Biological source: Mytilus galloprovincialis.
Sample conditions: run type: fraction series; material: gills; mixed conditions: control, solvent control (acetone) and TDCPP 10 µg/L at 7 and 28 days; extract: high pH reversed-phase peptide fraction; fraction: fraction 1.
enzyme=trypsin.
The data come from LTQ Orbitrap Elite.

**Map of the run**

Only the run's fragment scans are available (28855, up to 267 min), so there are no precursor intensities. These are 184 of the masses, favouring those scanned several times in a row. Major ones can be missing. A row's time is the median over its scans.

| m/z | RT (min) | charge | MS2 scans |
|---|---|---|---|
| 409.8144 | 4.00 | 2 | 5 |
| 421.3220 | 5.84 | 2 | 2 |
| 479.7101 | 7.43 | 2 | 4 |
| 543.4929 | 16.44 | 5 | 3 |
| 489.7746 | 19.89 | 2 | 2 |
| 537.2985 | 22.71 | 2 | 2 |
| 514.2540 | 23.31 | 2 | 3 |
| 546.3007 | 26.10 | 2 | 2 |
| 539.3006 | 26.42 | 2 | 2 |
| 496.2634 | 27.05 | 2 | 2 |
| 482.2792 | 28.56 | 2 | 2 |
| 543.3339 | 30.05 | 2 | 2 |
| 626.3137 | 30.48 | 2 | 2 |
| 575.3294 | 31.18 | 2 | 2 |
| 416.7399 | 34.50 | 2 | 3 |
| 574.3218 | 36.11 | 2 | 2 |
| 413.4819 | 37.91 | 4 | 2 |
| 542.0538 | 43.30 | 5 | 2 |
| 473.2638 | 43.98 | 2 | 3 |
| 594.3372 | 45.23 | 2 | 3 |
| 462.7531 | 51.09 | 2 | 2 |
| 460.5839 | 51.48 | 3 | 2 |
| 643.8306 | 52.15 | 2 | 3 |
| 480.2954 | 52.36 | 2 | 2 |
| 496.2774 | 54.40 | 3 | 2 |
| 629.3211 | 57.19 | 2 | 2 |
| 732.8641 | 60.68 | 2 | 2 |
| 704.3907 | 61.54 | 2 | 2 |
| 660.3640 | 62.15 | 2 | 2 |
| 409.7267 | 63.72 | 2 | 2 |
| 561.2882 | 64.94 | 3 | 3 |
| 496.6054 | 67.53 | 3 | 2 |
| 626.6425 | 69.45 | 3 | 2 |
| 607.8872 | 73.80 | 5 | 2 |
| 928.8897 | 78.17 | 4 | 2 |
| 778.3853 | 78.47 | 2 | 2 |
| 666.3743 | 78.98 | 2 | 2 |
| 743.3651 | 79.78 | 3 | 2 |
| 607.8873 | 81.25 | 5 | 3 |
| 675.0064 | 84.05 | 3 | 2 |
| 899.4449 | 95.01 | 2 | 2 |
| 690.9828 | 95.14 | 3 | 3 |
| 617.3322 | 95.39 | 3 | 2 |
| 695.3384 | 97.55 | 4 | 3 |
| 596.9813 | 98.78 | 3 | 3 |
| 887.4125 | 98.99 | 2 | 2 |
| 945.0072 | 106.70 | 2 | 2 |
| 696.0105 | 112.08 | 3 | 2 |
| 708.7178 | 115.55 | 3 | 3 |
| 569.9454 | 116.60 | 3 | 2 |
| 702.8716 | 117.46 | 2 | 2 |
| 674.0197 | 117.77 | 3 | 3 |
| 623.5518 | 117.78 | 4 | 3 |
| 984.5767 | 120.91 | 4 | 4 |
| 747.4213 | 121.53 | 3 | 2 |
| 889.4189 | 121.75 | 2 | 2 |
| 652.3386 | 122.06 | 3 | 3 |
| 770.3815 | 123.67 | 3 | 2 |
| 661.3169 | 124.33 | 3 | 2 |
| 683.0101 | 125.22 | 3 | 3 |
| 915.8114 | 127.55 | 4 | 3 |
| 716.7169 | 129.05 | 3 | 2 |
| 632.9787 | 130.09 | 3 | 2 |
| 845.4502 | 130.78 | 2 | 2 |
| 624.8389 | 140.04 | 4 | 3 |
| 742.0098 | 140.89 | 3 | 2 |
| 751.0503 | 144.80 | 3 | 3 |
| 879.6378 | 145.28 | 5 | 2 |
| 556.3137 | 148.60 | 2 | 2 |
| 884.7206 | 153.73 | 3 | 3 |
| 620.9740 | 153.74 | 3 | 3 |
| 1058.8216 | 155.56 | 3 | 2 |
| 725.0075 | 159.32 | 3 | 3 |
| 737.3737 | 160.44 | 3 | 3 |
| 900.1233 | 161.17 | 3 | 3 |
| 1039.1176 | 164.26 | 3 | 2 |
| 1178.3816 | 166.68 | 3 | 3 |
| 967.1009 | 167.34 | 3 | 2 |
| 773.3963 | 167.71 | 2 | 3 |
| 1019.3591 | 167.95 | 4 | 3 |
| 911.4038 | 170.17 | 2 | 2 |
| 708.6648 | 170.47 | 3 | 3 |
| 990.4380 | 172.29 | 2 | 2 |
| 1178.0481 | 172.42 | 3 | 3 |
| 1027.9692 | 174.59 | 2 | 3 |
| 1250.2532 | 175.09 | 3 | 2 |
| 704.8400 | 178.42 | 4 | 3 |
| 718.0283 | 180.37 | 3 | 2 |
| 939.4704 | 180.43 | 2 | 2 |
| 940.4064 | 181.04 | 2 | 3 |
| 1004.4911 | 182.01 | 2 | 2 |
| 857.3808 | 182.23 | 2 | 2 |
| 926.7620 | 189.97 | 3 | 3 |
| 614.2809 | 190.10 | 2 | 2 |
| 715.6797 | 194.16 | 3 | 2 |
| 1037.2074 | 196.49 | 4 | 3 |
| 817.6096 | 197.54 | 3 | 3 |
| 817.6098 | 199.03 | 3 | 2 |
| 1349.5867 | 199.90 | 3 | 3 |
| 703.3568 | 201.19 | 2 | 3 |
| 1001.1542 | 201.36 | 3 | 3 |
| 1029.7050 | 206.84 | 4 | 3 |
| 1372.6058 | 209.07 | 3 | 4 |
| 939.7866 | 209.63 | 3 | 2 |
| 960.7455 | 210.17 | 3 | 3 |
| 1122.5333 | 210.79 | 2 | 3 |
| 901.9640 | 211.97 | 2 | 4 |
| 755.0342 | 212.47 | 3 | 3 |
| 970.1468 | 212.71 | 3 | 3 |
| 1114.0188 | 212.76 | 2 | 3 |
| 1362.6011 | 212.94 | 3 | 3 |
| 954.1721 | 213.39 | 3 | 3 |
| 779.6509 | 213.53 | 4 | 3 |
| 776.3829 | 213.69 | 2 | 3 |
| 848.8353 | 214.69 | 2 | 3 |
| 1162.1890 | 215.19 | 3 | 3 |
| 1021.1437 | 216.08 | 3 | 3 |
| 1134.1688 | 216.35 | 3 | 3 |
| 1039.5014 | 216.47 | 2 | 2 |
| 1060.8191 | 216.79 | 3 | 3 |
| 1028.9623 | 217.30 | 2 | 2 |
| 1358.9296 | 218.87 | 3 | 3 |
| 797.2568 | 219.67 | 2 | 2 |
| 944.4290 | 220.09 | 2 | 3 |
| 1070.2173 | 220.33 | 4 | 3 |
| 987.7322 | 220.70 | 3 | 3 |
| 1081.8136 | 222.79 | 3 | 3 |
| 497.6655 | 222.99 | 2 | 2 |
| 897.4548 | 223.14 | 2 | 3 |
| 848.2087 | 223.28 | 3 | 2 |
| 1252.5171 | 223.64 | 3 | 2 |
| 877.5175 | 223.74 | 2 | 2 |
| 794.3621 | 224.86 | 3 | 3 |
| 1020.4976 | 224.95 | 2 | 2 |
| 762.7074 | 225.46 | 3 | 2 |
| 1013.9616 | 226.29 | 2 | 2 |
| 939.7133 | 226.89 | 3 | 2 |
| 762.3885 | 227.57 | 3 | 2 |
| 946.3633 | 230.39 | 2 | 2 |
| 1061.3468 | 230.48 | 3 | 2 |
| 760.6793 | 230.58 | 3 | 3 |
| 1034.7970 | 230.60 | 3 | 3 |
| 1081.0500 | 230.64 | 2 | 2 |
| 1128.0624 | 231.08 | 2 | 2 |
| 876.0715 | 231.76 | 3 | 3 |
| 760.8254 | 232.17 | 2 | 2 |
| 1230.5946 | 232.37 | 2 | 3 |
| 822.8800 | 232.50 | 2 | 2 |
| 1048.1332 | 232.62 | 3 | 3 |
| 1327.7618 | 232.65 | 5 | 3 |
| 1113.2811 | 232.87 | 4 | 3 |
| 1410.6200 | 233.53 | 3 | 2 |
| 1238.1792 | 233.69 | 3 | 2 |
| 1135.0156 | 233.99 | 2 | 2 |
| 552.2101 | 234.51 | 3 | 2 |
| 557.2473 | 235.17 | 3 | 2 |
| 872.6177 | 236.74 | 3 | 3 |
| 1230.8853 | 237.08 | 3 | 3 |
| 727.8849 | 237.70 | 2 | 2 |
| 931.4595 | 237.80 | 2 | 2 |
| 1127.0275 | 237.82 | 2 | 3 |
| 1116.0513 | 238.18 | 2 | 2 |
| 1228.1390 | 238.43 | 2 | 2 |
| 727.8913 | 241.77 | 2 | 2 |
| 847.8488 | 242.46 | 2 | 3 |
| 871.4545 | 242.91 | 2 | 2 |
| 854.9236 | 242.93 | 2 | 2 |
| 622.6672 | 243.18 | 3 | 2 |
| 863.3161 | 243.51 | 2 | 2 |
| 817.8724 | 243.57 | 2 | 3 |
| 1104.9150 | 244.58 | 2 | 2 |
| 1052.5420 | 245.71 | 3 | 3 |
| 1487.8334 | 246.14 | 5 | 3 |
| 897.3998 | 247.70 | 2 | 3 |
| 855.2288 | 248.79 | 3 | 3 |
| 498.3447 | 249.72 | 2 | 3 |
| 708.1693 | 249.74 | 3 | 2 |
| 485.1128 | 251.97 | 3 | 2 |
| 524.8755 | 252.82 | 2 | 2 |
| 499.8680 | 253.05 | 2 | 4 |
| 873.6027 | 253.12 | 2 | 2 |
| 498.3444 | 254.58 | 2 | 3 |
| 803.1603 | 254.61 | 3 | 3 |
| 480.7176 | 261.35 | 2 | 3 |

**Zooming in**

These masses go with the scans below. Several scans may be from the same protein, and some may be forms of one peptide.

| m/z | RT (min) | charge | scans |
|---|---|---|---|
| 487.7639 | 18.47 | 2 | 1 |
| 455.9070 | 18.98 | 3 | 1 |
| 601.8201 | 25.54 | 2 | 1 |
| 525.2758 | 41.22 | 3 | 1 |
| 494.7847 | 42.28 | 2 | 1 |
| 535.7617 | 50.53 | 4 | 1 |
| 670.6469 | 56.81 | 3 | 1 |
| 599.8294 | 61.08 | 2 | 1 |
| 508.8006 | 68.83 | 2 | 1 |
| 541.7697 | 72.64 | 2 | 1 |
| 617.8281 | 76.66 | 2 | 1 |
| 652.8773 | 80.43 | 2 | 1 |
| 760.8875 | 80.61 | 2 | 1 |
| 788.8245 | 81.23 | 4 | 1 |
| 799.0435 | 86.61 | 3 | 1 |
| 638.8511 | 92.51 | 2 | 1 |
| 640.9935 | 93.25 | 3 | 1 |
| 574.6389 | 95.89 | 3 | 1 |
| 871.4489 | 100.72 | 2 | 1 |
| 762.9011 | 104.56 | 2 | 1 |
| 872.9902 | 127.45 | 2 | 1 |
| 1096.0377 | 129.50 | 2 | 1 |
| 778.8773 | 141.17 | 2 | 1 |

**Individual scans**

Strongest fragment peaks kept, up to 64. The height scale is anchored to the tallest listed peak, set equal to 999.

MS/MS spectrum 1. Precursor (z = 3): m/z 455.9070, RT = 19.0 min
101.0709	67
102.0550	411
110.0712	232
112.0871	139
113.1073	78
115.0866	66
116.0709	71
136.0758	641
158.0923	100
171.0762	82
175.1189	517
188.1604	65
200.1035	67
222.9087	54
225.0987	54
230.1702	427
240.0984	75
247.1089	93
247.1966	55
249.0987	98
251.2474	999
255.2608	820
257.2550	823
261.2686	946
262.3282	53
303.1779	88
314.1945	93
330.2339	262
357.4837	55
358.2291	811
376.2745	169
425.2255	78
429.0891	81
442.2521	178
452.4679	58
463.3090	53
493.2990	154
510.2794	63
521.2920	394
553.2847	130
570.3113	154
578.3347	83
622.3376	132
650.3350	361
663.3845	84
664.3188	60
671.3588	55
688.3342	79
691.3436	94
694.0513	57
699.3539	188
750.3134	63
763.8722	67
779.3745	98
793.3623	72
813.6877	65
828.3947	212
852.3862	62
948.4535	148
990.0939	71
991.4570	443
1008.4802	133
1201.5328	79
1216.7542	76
Hits:
  (tmt)-QYEEQQRR | fairly confident, 85%
Protein: Uncharacterized protein (MGAL_10B079211, A0A8B6EH93)
What each peak is: 101.0709 = imm Q, 102.0550 = imm E, 112.0871 = imm R-NH3, 136.0758 = imm Y, 158.0923 = y_1-NH3, 175.1189 = y_1, 230.1702 = whole tag, 314.1945 = y_2-NH3, 330.2339 = a_1, 358.2291 = b_1, 442.2521 = y_3-NH3, 493.2990 = a_2, 521.2920 = b_2, 570.3113 = y_4-NH3, 622.3376 = a_3, 650.3350 = b_3, 699.3539 = y_5-NH3, 779.3745 = b_4, 828.3947 = y_6-NH3, 991.4570 = y_7-NH3, 1008.4802 = y_7

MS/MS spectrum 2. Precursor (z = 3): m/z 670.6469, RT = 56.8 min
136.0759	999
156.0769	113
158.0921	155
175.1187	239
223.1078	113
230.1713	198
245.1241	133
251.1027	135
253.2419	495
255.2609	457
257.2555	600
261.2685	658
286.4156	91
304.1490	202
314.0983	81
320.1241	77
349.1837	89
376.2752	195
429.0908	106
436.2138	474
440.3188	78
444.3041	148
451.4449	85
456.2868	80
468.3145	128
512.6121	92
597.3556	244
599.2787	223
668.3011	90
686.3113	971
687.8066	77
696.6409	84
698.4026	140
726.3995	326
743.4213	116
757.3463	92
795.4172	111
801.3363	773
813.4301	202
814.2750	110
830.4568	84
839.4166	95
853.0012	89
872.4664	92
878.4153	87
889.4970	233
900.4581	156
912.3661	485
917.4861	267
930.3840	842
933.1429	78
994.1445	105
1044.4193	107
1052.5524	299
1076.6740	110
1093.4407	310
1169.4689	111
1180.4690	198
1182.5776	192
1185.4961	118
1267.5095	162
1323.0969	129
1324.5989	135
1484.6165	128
Hits:
  (tmt)-RVEESSYEDSYSSSR | confident, 99%
Protein: non-specific serine/threonine protein kinase (MGAL_10B021125, A0A8B6EEP5)
What each peak is: 136.0759 = imm Y, 158.0921 = y_1-NH3, 175.1187 = y_1, 223.1078 = SY-CO internal, 230.1713 = whole tag, 245.1241 = y_2-NH3, 251.1027 = SY internal, 349.1837 = y_3, 436.2138 = y_4, 468.3145 = b_2-NH3, 597.3556 = b_3-NH3, 599.2787 = y_5, 668.3011 = y_6-H2O, 686.3113 = y_6, 726.3995 = b_4-NH3, 743.4213 = b_4, 801.3363 = y_7, 813.4301 = b_5-NH3, 830.4568 = b_5, 889.4970 = a_6, 900.4581 = b_6-NH3, 912.3661 = y_8-H2O, 917.4861 = b_6, 930.3840 = y_8, 1093.4407 = y_9, 1180.4690 = y_10, 1267.5095 = y_11

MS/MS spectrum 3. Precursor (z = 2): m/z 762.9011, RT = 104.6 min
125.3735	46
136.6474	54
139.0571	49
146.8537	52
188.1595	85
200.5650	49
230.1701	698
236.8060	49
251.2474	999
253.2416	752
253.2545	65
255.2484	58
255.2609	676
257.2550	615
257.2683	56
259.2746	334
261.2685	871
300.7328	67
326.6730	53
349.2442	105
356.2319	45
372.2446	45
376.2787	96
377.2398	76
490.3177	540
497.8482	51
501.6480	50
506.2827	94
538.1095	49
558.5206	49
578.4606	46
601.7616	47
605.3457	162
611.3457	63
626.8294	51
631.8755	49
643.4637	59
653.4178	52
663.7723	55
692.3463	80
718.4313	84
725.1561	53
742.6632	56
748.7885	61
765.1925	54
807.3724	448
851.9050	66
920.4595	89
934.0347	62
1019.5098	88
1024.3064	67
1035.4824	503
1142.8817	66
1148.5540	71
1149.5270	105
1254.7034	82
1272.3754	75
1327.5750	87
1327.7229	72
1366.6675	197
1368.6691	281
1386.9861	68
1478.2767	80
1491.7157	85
Hits:
  (tmt)-FEGEDLN(deam)NK(tmt) | confident, 99%
Protein: RIB43A-like with coiled-coils protein 2 (MGAL_10B031858, A0A8B6FBZ7)
What each peak is: 230.1701 = whole tag, 349.2442 = a_1, 376.2787 = y_1, 377.2398 = b_1, 490.3177 = y_2, 506.2827 = b_2, 605.3457 = y_3, 692.3463 = b_4, 718.4313 = y_4, 807.3724 = b_5, 920.4595 = b_6, 1019.5098 = y_7, 1035.4824 = b_7, 1148.5540 = y_8, 1149.5270 = b_8

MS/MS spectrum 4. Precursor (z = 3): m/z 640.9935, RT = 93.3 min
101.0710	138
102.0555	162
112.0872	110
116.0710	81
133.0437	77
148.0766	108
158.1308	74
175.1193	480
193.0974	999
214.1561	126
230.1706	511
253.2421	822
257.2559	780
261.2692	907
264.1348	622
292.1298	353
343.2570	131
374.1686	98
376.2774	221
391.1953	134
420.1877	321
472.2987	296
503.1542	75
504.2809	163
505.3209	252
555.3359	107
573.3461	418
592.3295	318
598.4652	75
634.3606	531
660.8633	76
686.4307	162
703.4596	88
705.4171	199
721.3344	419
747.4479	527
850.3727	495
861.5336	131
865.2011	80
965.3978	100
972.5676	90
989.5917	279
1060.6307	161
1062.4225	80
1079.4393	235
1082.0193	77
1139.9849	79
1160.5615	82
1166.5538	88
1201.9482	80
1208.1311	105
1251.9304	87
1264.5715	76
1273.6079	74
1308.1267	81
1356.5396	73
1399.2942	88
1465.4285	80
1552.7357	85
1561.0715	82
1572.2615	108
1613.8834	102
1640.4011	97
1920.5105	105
Hits:
  (tmt)-LETIRNDEGC(cam)LSER | confident, 99%
Protein: Fibrillin 1 (MGAL_10B036187, A0A8B6GUZ8)
What each peak is: 102.0555 = imm E, 112.0872 = imm R-NH3, 133.0437 = imm C(cam), 175.1193 = y_1, 230.1706 = whole tag, 343.2570 = b_1, 374.1686 = y_3-NH3, 391.1953 = y_3, 472.2987 = b_2, 504.2809 = y_4, 555.3359 = b_3-H2O, 573.3461 = b_3, 686.4307 = b_4, 721.3344 = y_6, 850.3727 = y_7, 965.3978 = y_8, 1062.4225 = y_9-NH3, 1079.4393 = y_9

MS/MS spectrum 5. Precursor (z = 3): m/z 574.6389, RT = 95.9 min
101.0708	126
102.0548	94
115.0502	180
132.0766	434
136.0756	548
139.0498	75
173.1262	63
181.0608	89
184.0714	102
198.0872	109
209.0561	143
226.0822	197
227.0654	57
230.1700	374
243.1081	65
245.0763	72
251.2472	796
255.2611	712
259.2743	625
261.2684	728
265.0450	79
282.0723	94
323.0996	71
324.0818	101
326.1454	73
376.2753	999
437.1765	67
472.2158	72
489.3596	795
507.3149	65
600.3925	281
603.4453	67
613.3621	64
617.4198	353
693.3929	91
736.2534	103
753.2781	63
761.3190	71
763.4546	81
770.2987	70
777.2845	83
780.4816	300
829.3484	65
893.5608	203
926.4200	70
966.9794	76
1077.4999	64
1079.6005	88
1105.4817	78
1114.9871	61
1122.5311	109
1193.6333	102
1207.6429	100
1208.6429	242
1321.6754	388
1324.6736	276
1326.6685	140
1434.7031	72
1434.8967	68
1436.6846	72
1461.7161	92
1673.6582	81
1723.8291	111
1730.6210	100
Hits:
  NQDEADRLYQLK(tmt) | confident, 99%
Protein: RIB43A-like with coiled-coils protein 2 (MGAL_10B031858, A0A8B6FBZ7)
What each peak is: 101.0708 = imm Q, 102.0548 = imm E, 136.0756 = imm Y, 226.0822 = b_2-NH3, 230.1700 = whole tag, 243.1081 = b_2, 376.2753 = y_1, 472.2158 = EADR internal, 489.3596 = y_2, 600.3925 = y_3-NH3, 617.4198 = y_3, 763.4546 = y_4-NH3, 780.4816 = y_4, 829.3484 = b_7, 893.5608 = y_5, 1077.4999 = a_9, 1105.4817 = b_9

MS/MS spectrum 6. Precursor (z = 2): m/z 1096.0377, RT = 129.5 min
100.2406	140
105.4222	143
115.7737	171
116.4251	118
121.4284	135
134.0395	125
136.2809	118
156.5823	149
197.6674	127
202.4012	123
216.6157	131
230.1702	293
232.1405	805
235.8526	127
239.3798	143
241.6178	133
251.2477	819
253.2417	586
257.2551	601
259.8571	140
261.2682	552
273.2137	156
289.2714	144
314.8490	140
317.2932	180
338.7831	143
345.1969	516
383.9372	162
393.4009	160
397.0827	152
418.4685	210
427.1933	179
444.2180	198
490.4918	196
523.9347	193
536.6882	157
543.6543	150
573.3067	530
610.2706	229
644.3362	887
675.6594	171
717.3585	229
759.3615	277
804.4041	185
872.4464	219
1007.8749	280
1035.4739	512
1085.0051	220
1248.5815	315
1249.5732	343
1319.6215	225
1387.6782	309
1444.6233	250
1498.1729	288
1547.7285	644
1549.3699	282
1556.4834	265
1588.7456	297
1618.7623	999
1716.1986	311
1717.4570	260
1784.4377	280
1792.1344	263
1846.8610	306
Hits:
  (tmt)-DLDGSSSGSVNAIDLSPDGR | confident, 99%
Protein: Cilia- and flagella-associated protein 52 (MGAL_10B001366, A0A8B6F1U6)
What each peak is: 230.1702 = whole tag, 232.1405 = y_2, 345.1969 = b_1, 427.1933 = y_4-NH3, 444.2180 = y_4, 573.3067 = b_3, 644.3362 = y_6, 717.3585 = b_5, 759.3615 = y_7, 872.4464 = y_8, 1035.4739 = b_9, 1248.5815 = b_11, 1319.6215 = b_12, 1387.6782 = y_14, 1547.7285 = b_14, 1618.7623 = y_17, 1846.8610 = y_19

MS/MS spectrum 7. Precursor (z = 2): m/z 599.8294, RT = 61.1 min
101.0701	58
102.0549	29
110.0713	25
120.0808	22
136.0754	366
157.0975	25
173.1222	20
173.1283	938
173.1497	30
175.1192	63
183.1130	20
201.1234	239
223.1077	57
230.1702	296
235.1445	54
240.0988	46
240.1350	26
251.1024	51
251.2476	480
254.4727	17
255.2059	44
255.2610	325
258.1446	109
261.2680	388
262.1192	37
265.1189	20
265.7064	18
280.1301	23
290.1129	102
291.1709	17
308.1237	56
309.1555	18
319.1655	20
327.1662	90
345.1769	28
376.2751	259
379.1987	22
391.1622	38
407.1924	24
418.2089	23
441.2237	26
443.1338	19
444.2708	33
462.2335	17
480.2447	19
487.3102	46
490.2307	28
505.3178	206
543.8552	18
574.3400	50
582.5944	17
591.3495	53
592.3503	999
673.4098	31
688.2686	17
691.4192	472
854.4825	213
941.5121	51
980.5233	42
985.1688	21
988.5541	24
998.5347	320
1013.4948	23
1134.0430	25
Hits:
  TVGSYVSEK(tmt) | confident, 99%
Protein: DUF4476 domain-containing protein (MGAL_10B066560, A0A8B6H7A5)
What each peak is: 102.0549 = imm E, 136.0754 = imm Y, 157.0975 = VG internal, 173.1283 = a_2, 183.1130 = b_2-H2O, 201.1234 = b_2, 223.1077 = SY-CO internal, 230.1702 = whole tag, 240.1350 = b_3-H2O, 251.1024 = SY internal, 258.1446 = b_3, 290.1129 = GSY-H2O internal, 308.1237 = GSY internal, 327.1662 = b_4-H2O, 345.1769 = b_4, 376.2751 = y_1, 407.1924 = VGSY internal, 487.3102 = y_2-H2O, 490.2307 = b_5-H2O, 505.3178 = y_2, 574.3400 = y_3-H2O, 592.3503 = y_3, 673.4098 = y_4-H2O, 691.4192 = y_4, 854.4825 = y_5, 941.5121 = y_6, 980.5233 = y_7-H2O, 998.5347 = y_7

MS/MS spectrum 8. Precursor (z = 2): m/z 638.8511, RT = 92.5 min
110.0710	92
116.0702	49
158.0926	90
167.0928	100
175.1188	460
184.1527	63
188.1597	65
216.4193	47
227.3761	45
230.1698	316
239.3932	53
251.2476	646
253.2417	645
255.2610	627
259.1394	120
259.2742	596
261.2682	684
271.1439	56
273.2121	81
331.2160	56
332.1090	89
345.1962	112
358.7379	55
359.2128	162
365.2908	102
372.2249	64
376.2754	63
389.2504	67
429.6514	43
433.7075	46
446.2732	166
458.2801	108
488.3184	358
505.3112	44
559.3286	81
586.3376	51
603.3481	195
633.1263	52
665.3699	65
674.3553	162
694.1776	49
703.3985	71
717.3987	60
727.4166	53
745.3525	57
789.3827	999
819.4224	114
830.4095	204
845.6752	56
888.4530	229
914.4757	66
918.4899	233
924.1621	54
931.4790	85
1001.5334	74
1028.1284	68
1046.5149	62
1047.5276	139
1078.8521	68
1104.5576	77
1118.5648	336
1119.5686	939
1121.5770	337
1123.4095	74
Hits:
  (tmt)-EVTDDVLTR | confident, 99%
Protein: Spermatogenesis-associated protein 7 (MGAL_10B087240, A0A8B6D7A4)
What each peak is: 158.0926 = y_1-NH3, 175.1188 = y_1, 230.1698 = whole tag, 259.1394 = y_2-NH3, 331.2160 = a_1, 332.1090 = TDD internal, 359.2128 = b_1, 372.2249 = y_3-NH3, 389.2504 = y_3, 458.2801 = b_2, 488.3184 = y_4, 559.3286 = b_3, 603.3481 = y_5, 674.3553 = b_4, 789.3827 = b_5, 819.4224 = y_7, 888.4530 = b_6, 918.4899 = y_8, 1001.5334 = b_7

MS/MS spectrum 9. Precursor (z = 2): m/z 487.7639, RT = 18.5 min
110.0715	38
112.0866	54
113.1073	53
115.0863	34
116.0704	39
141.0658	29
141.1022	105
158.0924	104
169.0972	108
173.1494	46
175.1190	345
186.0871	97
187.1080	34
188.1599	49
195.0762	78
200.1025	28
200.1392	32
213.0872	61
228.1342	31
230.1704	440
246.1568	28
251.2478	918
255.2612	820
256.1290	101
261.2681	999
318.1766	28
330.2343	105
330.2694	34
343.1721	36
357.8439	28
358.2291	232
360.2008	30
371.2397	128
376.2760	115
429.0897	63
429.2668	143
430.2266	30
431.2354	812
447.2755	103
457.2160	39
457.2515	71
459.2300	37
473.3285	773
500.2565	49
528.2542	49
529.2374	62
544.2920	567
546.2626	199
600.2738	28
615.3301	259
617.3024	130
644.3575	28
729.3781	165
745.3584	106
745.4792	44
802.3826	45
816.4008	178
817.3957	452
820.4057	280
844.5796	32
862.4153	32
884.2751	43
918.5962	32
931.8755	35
Hits:
  (tmt)-QAN(deam)ANAR | confident, 99%
Protein: RIB43A-like with coiled-coils protein 2 (MGAL_10B031858, A0A8B6FBZ7)
What each peak is: 112.0866 = imm R-NH3, 158.0924 = y_1-NH3, 175.1190 = y_1, 230.1704 = whole tag, 246.1568 = y_2, 330.2343 = a_1, 343.1721 = y_3-NH3, 358.2291 = b_1, 360.2008 = y_3, 429.2668 = b_2, 431.2354 = y_4, 529.2374 = y_5-NH3, 544.2920 = b_3, 546.2626 = y_5, 600.2738 = y_6-NH3, 615.3301 = b_4, 617.3024 = y_6, 729.3781 = b_5

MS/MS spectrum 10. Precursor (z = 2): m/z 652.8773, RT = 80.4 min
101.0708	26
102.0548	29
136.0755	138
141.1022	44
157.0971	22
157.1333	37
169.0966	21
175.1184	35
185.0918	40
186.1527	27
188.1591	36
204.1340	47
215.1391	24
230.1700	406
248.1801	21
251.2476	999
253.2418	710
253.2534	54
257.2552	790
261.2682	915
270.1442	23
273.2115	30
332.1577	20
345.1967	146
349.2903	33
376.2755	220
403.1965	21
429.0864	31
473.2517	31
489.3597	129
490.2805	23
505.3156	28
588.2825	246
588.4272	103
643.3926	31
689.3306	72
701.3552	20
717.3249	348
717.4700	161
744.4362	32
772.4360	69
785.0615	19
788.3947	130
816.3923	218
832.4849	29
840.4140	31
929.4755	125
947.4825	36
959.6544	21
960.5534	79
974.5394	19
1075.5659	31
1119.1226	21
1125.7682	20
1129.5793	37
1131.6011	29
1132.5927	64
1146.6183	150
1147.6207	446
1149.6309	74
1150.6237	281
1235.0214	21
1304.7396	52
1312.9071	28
Hits:
  (tmt)-DQDEVLK(tmt) | confident, 99%
Protein: VWFA domain-containing protein (MGAL_10B003084, A0A8B6ELM7)
What each peak is: 101.0708 = imm Q, 102.0548 = imm E, 230.1700 = whole tag, 345.1967 = b_1, 376.2755 = y_1, 473.2517 = b_2, 489.3597 = y_2, 588.2825 = b_3, 588.4272 = y_3, 689.3306 = a_4, 717.3249 = b_4, 717.4700 = y_4, 788.3947 = a_5, 816.3923 = b_5, 929.4755 = b_6, 960.5534 = y_6, 1304.7396 = parent

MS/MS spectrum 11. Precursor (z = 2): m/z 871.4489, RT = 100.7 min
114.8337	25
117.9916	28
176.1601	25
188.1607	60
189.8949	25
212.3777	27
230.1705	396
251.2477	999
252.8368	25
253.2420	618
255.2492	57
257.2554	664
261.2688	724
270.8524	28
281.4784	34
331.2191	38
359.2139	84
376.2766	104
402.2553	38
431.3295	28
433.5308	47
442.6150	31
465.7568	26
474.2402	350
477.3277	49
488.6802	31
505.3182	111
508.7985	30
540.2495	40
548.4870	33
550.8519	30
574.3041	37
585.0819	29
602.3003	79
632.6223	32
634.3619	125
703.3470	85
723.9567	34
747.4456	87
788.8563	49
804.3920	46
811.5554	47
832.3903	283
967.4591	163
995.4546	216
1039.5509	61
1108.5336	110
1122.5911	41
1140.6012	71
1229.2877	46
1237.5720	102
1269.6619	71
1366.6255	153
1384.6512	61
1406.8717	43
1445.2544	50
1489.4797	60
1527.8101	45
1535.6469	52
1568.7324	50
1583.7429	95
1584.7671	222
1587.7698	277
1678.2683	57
Hits:
  (tmt)-EDQTEYLEEK(tmt) | confident, 99%
Protein: Heat shock protein 90 (hsp90-2, C0Z203)
What each peak is: 230.1705 = whole tag, 331.2191 = a_1, 359.2139 = b_1, 376.2766 = y_1, 474.2402 = b_2, 505.3182 = y_2, 574.3041 = a_3, 602.3003 = b_3, 634.3619 = y_3, 703.3470 = b_4, 747.4456 = y_4, 804.3920 = a_5, 832.3903 = b_5, 967.4591 = a_6, 995.4546 = b_6, 1039.5509 = y_6, 1108.5336 = b_7, 1122.5911 = y_7-H2O, 1140.6012 = y_7, 1237.5720 = b_8, 1366.6255 = b_9

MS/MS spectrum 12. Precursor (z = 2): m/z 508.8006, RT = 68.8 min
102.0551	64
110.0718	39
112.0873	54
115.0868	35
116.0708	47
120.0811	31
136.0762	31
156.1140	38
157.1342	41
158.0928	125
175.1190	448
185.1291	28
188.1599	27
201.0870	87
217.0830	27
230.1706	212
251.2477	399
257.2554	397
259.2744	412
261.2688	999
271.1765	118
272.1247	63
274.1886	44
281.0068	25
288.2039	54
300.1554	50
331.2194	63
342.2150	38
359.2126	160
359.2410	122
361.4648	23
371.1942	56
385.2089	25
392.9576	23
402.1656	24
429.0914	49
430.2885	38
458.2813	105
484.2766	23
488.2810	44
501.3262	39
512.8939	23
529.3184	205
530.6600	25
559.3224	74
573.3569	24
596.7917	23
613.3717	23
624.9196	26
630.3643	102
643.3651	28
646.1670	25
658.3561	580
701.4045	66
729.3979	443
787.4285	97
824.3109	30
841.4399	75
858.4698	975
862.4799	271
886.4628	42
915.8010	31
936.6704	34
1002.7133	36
Hits:
  (tmt)-EVAEALR | confident, 99%
Protein: TIR domain-containing protein (MGAL_10B015396, A0A8B6CSD7)
What each peak is: 102.0551 = imm E, 112.0873 = imm R-NH3, 158.0928 = y_1-NH3, 175.1190 = y_1, 230.1706 = whole tag, 271.1765 = y_2-NH3, 272.1247 = AEA internal, 288.2039 = y_2, 300.1554 = VAE internal, 331.2194 = a_1, 342.2150 = y_3-NH3, 359.2126 = b_1, 359.2410 = y_3, 371.1942 = VAEA internal, 385.2089 = AEAL internal, 430.2885 = a_2, 458.2813 = b_2, 488.2810 = y_4, 501.3262 = a_3, 529.3184 = b_3, 559.3224 = y_5, 630.3643 = a_4, 658.3561 = b_4, 701.4045 = a_5, 729.3979 = b_5

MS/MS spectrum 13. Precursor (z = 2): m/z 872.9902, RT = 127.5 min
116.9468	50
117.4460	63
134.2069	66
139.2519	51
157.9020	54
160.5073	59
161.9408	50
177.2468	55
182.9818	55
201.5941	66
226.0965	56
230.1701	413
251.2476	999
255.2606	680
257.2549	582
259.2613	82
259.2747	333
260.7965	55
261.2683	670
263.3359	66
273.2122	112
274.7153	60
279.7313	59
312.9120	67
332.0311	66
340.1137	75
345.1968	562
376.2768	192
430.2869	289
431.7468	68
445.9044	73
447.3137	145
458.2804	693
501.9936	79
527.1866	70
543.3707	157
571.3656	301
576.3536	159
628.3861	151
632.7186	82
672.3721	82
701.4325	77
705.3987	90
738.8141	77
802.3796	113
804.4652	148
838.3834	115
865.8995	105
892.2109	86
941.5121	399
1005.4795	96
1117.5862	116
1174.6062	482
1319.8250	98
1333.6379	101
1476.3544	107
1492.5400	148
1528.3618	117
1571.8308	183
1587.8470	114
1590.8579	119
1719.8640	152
Hits:
  (tmt)-DLIGPTDVEEAK(tmt) | confident, 99%
Protein: Thioredoxin domain-containing protein 3 (MGAL_10B055723, A0A8B6CK30)
What each peak is: 230.1701 = whole tag, 345.1968 = b_1, 376.2768 = y_1, 430.2869 = a_2, 447.3137 = y_2, 458.2804 = b_2, 543.3707 = a_3, 571.3656 = b_3, 576.3536 = y_3, 628.3861 = b_4, 705.3987 = y_4, 804.4652 = y_5, 941.5121 = b_7, 1117.5862 = y_8, 1174.6062 = y_9

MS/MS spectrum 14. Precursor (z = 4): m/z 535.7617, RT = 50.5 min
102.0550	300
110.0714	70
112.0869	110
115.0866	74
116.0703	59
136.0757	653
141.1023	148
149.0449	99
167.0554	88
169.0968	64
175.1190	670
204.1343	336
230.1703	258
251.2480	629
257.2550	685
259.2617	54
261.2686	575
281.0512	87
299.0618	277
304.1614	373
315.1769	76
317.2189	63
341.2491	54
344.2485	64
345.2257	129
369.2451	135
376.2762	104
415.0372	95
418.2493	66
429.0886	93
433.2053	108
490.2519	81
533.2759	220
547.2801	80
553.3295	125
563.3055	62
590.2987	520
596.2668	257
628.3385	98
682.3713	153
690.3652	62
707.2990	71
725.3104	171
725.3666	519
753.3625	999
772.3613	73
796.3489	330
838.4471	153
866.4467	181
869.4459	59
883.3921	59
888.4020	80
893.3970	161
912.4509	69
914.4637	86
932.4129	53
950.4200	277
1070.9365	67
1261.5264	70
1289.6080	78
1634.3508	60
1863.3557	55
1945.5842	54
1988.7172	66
Hits:
  (tmt)-RPSEYGDRGPAEYEER | confident, 99%
Protein: Uncharacterized protein (MGAL_10B059461, A0A8B6FJG2)
What each peak is: 102.0550 = imm E, 112.0869 = imm R-NH3, 136.0757 = imm Y, 175.1190 = y_1, 230.1703 = whole tag, 304.1614 = y_2, 433.2053 = y_3, 553.3295 = b_3-NH3, 596.2668 = y_4, 682.3713 = b_4-NH3, 707.2990 = y_5-H2O, 725.3104 = y_5, 796.3489 = y_6, 893.3970 = y_7, 932.4129 = y_8-H2O, 950.4200 = y_8

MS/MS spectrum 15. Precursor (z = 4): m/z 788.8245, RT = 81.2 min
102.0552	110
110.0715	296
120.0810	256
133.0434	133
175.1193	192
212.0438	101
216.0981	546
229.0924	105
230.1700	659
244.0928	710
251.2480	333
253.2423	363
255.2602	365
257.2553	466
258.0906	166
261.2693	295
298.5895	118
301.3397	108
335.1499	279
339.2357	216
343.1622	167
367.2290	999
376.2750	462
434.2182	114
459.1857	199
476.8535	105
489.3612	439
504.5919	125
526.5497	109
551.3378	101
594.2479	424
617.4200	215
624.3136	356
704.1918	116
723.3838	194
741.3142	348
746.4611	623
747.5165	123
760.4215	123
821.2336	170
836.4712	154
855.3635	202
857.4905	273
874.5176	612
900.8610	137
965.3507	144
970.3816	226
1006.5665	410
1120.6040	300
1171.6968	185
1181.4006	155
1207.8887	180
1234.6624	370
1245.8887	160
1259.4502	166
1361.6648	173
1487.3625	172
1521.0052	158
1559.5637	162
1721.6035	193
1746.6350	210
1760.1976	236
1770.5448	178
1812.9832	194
Hits:
  (tmt)-HPC(cam)VINDEC(cam)HTNGEC(cam)EDNFC(cam)VC(cam)R picked at isotope +1 | confident, 98%
Protein: Fibrillin 1 (MGAL_10B052405, A0A8B6FCU4)
What each peak is: 102.0552 = imm E, 110.0715 = imm H, 120.0810 = imm F, 133.0434 = imm C(cam), 175.1193 = y_1, 230.1700 = whole tag, 335.1499 = y_2, 339.2357 = a_1, 343.1622 = IND internal, 367.2290 = b_1, 434.2182 = y_3, 594.2479 = y_4, 624.3136 = b_3, 723.3838 = b_4, 741.3142 = y_5, 836.4712 = b_5, 855.3635 = y_6, 970.3816 = y_7, 1259.4502 = y_9, 1559.5637 = y_12

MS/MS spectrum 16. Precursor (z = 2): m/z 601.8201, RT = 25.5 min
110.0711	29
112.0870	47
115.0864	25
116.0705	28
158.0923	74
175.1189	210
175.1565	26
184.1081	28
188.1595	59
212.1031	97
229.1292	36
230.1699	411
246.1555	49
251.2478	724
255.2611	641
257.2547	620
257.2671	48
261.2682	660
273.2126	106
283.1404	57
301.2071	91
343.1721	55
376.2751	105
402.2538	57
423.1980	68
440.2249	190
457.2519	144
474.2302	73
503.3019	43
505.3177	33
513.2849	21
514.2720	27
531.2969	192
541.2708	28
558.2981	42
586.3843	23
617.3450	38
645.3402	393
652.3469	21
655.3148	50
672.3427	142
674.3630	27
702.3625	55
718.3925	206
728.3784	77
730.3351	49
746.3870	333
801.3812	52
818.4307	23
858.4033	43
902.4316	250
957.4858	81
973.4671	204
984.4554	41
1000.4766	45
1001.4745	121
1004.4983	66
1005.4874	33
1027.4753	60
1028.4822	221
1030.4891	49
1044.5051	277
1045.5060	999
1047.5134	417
Hits:
  (tmt)-ATENTPNAR | confident, 99%
Protein: Protocadherin Fat 4 (MGAL_10B063064, A0A8B6DLH2)
What each peak is: 112.0870 = imm R-NH3, 158.0923 = y_1-NH3, 175.1189 = y_1, 229.1292 = y_4^2, 230.1699 = whole tag, 246.1555 = y_2, 273.2126 = a_1, 283.1404 = PNA internal, 301.2071 = b_1, 343.1721 = y_3-NH3, 402.2538 = b_2, 440.2249 = y_4-NH3, 457.2519 = y_4, 503.3019 = a_3, 513.2849 = b_3-H2O, 531.2969 = b_3, 541.2708 = y_5-NH3, 558.2981 = y_5, 617.3450 = a_4, 645.3402 = b_4, 655.3148 = y_6-NH3, 672.3427 = y_6, 718.3925 = a_5, 728.3784 = b_5-H2O, 746.3870 = b_5, 801.3812 = y_7, 902.4316 = y_8, 957.4858 = b_7

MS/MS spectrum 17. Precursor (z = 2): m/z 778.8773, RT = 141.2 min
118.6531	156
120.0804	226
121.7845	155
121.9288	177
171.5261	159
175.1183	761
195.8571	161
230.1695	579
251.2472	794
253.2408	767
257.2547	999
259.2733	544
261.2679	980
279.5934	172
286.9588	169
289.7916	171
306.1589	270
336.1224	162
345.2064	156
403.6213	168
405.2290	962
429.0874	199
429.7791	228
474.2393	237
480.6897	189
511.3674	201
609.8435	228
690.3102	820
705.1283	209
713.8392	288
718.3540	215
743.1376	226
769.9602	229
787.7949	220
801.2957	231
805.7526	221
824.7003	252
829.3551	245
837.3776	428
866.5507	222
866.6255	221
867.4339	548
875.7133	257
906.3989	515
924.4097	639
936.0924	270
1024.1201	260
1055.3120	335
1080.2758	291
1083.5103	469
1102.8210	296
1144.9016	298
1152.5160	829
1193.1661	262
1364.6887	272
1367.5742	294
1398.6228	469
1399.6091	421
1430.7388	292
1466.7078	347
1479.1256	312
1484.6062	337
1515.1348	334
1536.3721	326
Hits:
  (tmt)-EDTDFSIDVMR | confident, 99%
Protein: Alanine--glyoxylate aminotransferase 2, mitochondrial (MGAL_10B072863, A0A8B6E375)
What each peak is: 120.0804 = imm F, 175.1183 = y_1, 230.1695 = whole tag, 306.1589 = y_2, 405.2290 = y_3, 474.2393 = b_2, 690.3102 = b_4, 837.3776 = b_5, 867.4339 = y_7, 906.3989 = b_6-H2O, 924.4097 = b_6, 1083.5103 = y_9, 1152.5160 = b_8

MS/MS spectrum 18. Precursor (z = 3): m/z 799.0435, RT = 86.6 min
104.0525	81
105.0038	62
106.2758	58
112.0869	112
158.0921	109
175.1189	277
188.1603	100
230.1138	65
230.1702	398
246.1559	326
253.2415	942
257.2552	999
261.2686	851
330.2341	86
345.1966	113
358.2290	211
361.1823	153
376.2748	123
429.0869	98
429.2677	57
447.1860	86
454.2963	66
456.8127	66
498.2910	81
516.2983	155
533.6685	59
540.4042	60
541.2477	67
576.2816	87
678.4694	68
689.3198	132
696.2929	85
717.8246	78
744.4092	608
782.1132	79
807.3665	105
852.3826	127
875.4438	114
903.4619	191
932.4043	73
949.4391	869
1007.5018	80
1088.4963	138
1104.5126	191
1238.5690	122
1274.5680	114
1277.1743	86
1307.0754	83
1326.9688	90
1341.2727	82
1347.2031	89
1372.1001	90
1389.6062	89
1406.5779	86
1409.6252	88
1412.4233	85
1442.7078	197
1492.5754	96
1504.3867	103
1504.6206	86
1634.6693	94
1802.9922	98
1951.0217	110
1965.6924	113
Hits:
  (tmt)-QASLDMNDADRPYGEQEAR | confident, 99%
Protein: UBC core domain-containing protein (MGAL_10B035011, A0A8B6FGE9)
What each peak is: 104.0525 = imm M, 112.0869 = imm R-NH3, 158.0921 = y_1-NH3, 175.1189 = y_1, 230.1702 = whole tag, 246.1559 = y_2, 330.2341 = a_1, 358.2290 = b_1, 429.2677 = b_2, 447.1860 = PYGE internal, 498.2910 = b_3-H2O, 516.2983 = b_3, 689.3198 = y_6, 744.4092 = b_5, 852.3826 = y_7, 875.4438 = b_6, 932.4043 = y_8-NH3, 949.4391 = y_8, 1104.5126 = b_8, 1274.5680 = y_11-NH3, 1389.6062 = y_12-NH3, 1634.6693 = y_14-NH3

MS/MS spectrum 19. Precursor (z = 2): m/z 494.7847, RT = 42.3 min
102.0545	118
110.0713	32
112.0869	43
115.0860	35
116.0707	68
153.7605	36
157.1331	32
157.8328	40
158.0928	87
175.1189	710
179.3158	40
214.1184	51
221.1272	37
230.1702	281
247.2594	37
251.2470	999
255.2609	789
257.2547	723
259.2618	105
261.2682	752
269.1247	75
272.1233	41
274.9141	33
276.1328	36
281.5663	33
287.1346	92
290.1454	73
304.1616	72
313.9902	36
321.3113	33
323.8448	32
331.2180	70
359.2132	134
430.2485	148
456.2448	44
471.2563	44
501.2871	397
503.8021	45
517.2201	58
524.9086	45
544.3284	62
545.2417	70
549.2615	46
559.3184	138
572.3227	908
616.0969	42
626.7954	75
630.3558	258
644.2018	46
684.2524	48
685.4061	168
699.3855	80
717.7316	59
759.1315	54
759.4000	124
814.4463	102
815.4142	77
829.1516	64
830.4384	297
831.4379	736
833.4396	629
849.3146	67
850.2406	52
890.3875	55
Hits:
  (tmt)-EAAAIER | confident, 98%
Protein: RIB43A-like with coiled-coils protein 2 (MGAL_10B031858, A0A8B6FBZ7)
What each peak is: 102.0545 = imm E, 112.0869 = imm R-NH3, 158.0928 = y_1-NH3, 175.1189 = y_1, 214.1184 = AAA internal, 230.1702 = whole tag, 287.1346 = y_2-NH3, 304.1616 = y_2, 331.2180 = a_1, 359.2132 = b_1, 430.2485 = b_2, 471.2563 = y_4-NH3, 501.2871 = b_3, 544.3284 = a_4, 559.3184 = y_5, 572.3227 = b_4, 630.3558 = y_6, 685.4061 = b_5, 814.4463 = b_6

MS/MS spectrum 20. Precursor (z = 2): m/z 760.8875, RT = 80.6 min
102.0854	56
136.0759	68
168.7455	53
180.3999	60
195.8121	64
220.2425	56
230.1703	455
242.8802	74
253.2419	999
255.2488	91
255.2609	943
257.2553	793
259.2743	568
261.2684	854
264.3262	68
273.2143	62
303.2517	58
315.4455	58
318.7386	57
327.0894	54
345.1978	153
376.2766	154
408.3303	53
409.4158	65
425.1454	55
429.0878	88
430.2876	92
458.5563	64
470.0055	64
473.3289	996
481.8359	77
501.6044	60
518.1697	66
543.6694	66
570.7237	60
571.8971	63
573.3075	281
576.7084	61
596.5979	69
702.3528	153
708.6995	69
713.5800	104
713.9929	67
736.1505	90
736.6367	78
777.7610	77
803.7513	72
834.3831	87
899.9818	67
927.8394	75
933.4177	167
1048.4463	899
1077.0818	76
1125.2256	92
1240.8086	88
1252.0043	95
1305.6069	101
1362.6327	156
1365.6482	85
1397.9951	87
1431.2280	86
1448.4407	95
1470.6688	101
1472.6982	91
Hits:
  (tmt)-DIDEC(cam)ADPK(tmt) | confident, 99%
Protein: Fibrillin 1 (MGAL_10B036187, A0A8B6GUZ8)
What each peak is: 230.1703 = whole tag, 345.1978 = b_1, 376.2766 = y_1, 430.2876 = a_2, 473.3289 = y_2, 573.3075 = b_3, 702.3528 = b_4, 933.4177 = b_6, 1048.4463 = b_7

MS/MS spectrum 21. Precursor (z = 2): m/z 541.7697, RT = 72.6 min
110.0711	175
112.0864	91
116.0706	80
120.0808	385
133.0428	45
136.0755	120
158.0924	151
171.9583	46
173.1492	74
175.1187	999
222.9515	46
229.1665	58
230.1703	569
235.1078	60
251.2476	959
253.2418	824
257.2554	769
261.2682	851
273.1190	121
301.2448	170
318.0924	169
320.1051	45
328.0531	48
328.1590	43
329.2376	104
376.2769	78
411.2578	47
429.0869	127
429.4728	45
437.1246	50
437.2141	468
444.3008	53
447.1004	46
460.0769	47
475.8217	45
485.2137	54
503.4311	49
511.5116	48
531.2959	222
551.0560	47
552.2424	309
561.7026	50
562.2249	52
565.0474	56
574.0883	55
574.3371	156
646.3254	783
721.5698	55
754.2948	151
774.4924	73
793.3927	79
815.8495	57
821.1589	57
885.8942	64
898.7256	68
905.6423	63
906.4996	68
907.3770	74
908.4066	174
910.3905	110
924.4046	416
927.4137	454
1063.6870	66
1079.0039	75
Hits:
  (tmt)-VSDDFDR | fairly confident, 95%
Protein: VWFA domain-containing protein (MGAL_10B018349, A0A8B6BZC7)
What each peak is: 112.0864 = imm R-NH3, 120.0808 = imm F, 158.0924 = y_1-NH3, 175.1187 = y_1, 230.1703 = whole tag, 273.1190 = y_2-NH3, 301.2448 = a_1, 318.0924 = SDD internal, 329.2376 = b_1, 437.2141 = y_3, 531.2959 = b_3, 552.2424 = y_4, 646.3254 = b_4, 754.2948 = y_6, 793.3927 = b_5

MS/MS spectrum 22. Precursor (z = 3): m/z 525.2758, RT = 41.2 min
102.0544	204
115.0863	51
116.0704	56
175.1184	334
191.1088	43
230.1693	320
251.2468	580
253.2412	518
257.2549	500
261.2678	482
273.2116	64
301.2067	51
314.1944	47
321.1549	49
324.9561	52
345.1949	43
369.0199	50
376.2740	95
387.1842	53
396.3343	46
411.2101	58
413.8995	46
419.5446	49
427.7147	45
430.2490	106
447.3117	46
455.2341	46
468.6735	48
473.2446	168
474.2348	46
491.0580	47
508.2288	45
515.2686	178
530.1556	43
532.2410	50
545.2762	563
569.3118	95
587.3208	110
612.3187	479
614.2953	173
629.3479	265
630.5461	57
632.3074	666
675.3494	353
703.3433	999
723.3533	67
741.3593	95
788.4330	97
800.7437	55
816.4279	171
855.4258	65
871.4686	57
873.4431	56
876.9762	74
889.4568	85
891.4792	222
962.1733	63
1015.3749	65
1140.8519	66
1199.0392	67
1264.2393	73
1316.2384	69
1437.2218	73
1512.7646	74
Hits:
  (tmt)-AEDSALEPSNRR | confident, 99%
Protein: Protocadherin Fat 4 (MGAL_10B063064, A0A8B6DLH2)
What each peak is: 102.0544 = imm E, 175.1184 = y_1, 230.1693 = whole tag, 273.2116 = a_1, 301.2067 = b_1, 314.1944 = y_2-NH3, 387.1842 = DSAL internal, 430.2490 = b_2, 455.2341 = PSNR internal, 515.2686 = y_9^2, 545.2762 = b_3, 612.3187 = y_5-NH3, 614.2953 = b_4-H2O, 629.3479 = y_5, 632.3074 = b_4, 675.3494 = a_5, 703.3433 = b_5, 741.3593 = y_6-NH3, 788.4330 = a_6, 816.4279 = b_6, 871.4686 = y_7

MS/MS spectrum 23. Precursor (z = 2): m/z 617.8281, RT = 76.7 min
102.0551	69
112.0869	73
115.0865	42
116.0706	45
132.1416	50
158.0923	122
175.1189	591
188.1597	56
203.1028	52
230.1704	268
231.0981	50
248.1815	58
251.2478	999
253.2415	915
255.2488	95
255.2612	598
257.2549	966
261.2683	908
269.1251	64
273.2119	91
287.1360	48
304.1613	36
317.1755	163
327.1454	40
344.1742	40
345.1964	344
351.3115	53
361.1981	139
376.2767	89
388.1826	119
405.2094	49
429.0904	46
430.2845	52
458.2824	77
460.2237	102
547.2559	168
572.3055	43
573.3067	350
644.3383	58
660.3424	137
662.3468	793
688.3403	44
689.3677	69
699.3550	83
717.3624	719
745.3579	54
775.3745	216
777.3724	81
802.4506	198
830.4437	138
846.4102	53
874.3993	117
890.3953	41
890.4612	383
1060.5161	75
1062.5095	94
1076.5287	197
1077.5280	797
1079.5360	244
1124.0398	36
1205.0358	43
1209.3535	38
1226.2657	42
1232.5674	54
Hits:
  (tmt)-DIDSGITER | confident, 99%
Protein: Malate dehydrogenase (MGAL_10B027065, A0A8B6F8Y8)
What each peak is: 102.0551 = imm E, 112.0869 = imm R-NH3, 158.0923 = y_1-NH3, 175.1189 = y_1, 230.1704 = whole tag, 287.1360 = y_2-NH3, 304.1613 = y_2, 345.1964 = b_1, 388.1826 = y_3-NH3, 405.2094 = y_3, 430.2845 = a_2, 458.2824 = b_2, 573.3067 = b_3, 644.3383 = y_6-H2O, 660.3424 = b_4, 662.3468 = y_6, 689.3677 = a_5, 699.3550 = b_5-H2O, 717.3624 = b_5, 777.3724 = y_7, 802.4506 = a_6, 830.4437 = b_6, 890.4612 = y_8

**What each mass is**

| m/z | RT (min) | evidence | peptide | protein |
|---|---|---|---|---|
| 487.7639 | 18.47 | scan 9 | (tmt)-QAN(deam)ANAR | RIB43A-like with coiled-coils protein 2 (A0A8B6FBZ7) |
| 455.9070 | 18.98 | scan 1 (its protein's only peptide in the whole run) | (tmt)-QYEEQQRR | Uncharacterized protein (A0A8B6EH93) (rests on one peptide) |
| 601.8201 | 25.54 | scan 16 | (tmt)-ATENTPNAR | Protocadherin Fat 4 (A0A8B6DLH2) |
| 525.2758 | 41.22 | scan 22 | (tmt)-AEDSALEPSNRR | Protocadherin Fat 4 (A0A8B6DLH2) |
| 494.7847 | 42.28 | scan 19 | (tmt)-EAAAIER | RIB43A-like with coiled-coils protein 2 (A0A8B6FBZ7) |
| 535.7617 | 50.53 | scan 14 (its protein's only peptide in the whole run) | (tmt)-RPSEYGDRGPAEYEER | Uncharacterized protein (A0A8B6FJG2) (rests on one peptide) |
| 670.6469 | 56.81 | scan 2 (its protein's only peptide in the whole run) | (tmt)-RVEESSYEDSYSSSR | non-specific serine/threonine protein kinase (A0A8B6EEP5) (rests on one peptide) |
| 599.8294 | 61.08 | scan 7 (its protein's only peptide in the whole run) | TVGSYVSEK(tmt) | DUF4476 domain-containing protein (A0A8B6H7A5) (rests on one peptide) |
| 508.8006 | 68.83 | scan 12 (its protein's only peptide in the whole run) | (tmt)-EVAEALR | TIR domain-containing protein (A0A8B6CSD7) (rests on one peptide) |
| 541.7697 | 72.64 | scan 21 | (tmt)-VSDDFDR | VWFA domain-containing protein (A0A8B6BZC7) |
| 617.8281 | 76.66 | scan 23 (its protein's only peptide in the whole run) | (tmt)-DIDSGITER | Malate dehydrogenase (A0A8B6F8Y8) (rests on one peptide) |
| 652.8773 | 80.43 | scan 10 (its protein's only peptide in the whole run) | (tmt)-DQDEVLK(tmt) | VWFA domain-containing protein (A0A8B6ELM7) (rests on one peptide) |
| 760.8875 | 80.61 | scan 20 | (tmt)-DIDEC(cam)ADPK(tmt) | Fibrillin 1 (A0A8B6GUZ8) |
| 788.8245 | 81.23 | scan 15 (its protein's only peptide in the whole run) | (tmt)-HPC(cam)VINDEC(cam)HTNGEC(cam)EDNFC(cam)VC(cam)R picked at isotope +1 | Fibrillin 1 (A0A8B6FCU4) (rests on one peptide) |
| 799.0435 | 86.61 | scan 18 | (tmt)-QASLDMNDADRPYGEQEAR | UBC core domain-containing protein (A0A8B6FGE9) |
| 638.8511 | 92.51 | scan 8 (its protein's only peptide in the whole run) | (tmt)-EVTDDVLTR | Spermatogenesis-associated protein 7 (A0A8B6D7A4) (rests on one peptide) |
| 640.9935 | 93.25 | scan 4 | (tmt)-LETIRNDEGC(cam)LSER | Fibrillin 1 (A0A8B6GUZ8) |
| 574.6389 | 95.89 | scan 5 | NQDEADRLYQLK(tmt) | RIB43A-like with coiled-coils protein 2 (A0A8B6FBZ7) |
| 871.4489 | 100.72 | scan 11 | (tmt)-EDQTEYLEEK(tmt) | hsp90-2 |
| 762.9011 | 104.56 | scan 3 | (tmt)-FEGEDLN(deam)NK(tmt) | RIB43A-like with coiled-coils protein 2 (A0A8B6FBZ7) |
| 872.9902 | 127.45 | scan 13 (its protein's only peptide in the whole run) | (tmt)-DLIGPTDVEEAK(tmt) | Thioredoxin domain-containing protein 3 (A0A8B6CK30) (rests on one peptide) |
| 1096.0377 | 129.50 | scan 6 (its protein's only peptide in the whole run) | (tmt)-DLDGSSSGSVNAIDLSPDGR | Cilia- and flagella-associated protein 52 (A0A8B6F1U6) (rests on one peptide) |
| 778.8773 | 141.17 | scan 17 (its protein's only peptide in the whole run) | (tmt)-EDTDFSIDVMR | Alanine--glyoxylate aminotransferase 2, mitochondrial (A0A8B6E375) (rests on one peptide) |

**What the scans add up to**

- Scans 3, 5, 9 and 19: 4 peptides of RIB43A-like with coiled-coils protein 2 (MGAL_10B031858, A0A8B6FBZ7). These scans cover residues 12-18, 142-150, 177-188 and 313-319 of its 379 residues.
- Scans 4 and 20: 2 peptides of Fibrillin 1 (MGAL_10B036187, A0A8B6GUZ8). These scans cover residues 453-461 and 1300-1313 of its 1369 residues.
- Scans 16 and 22: 2 peptides of Protocadherin Fat 4 (MGAL_10B063064, A0A8B6DLH2). These scans cover residues 378-386 and 607-618 of its 1733 residues.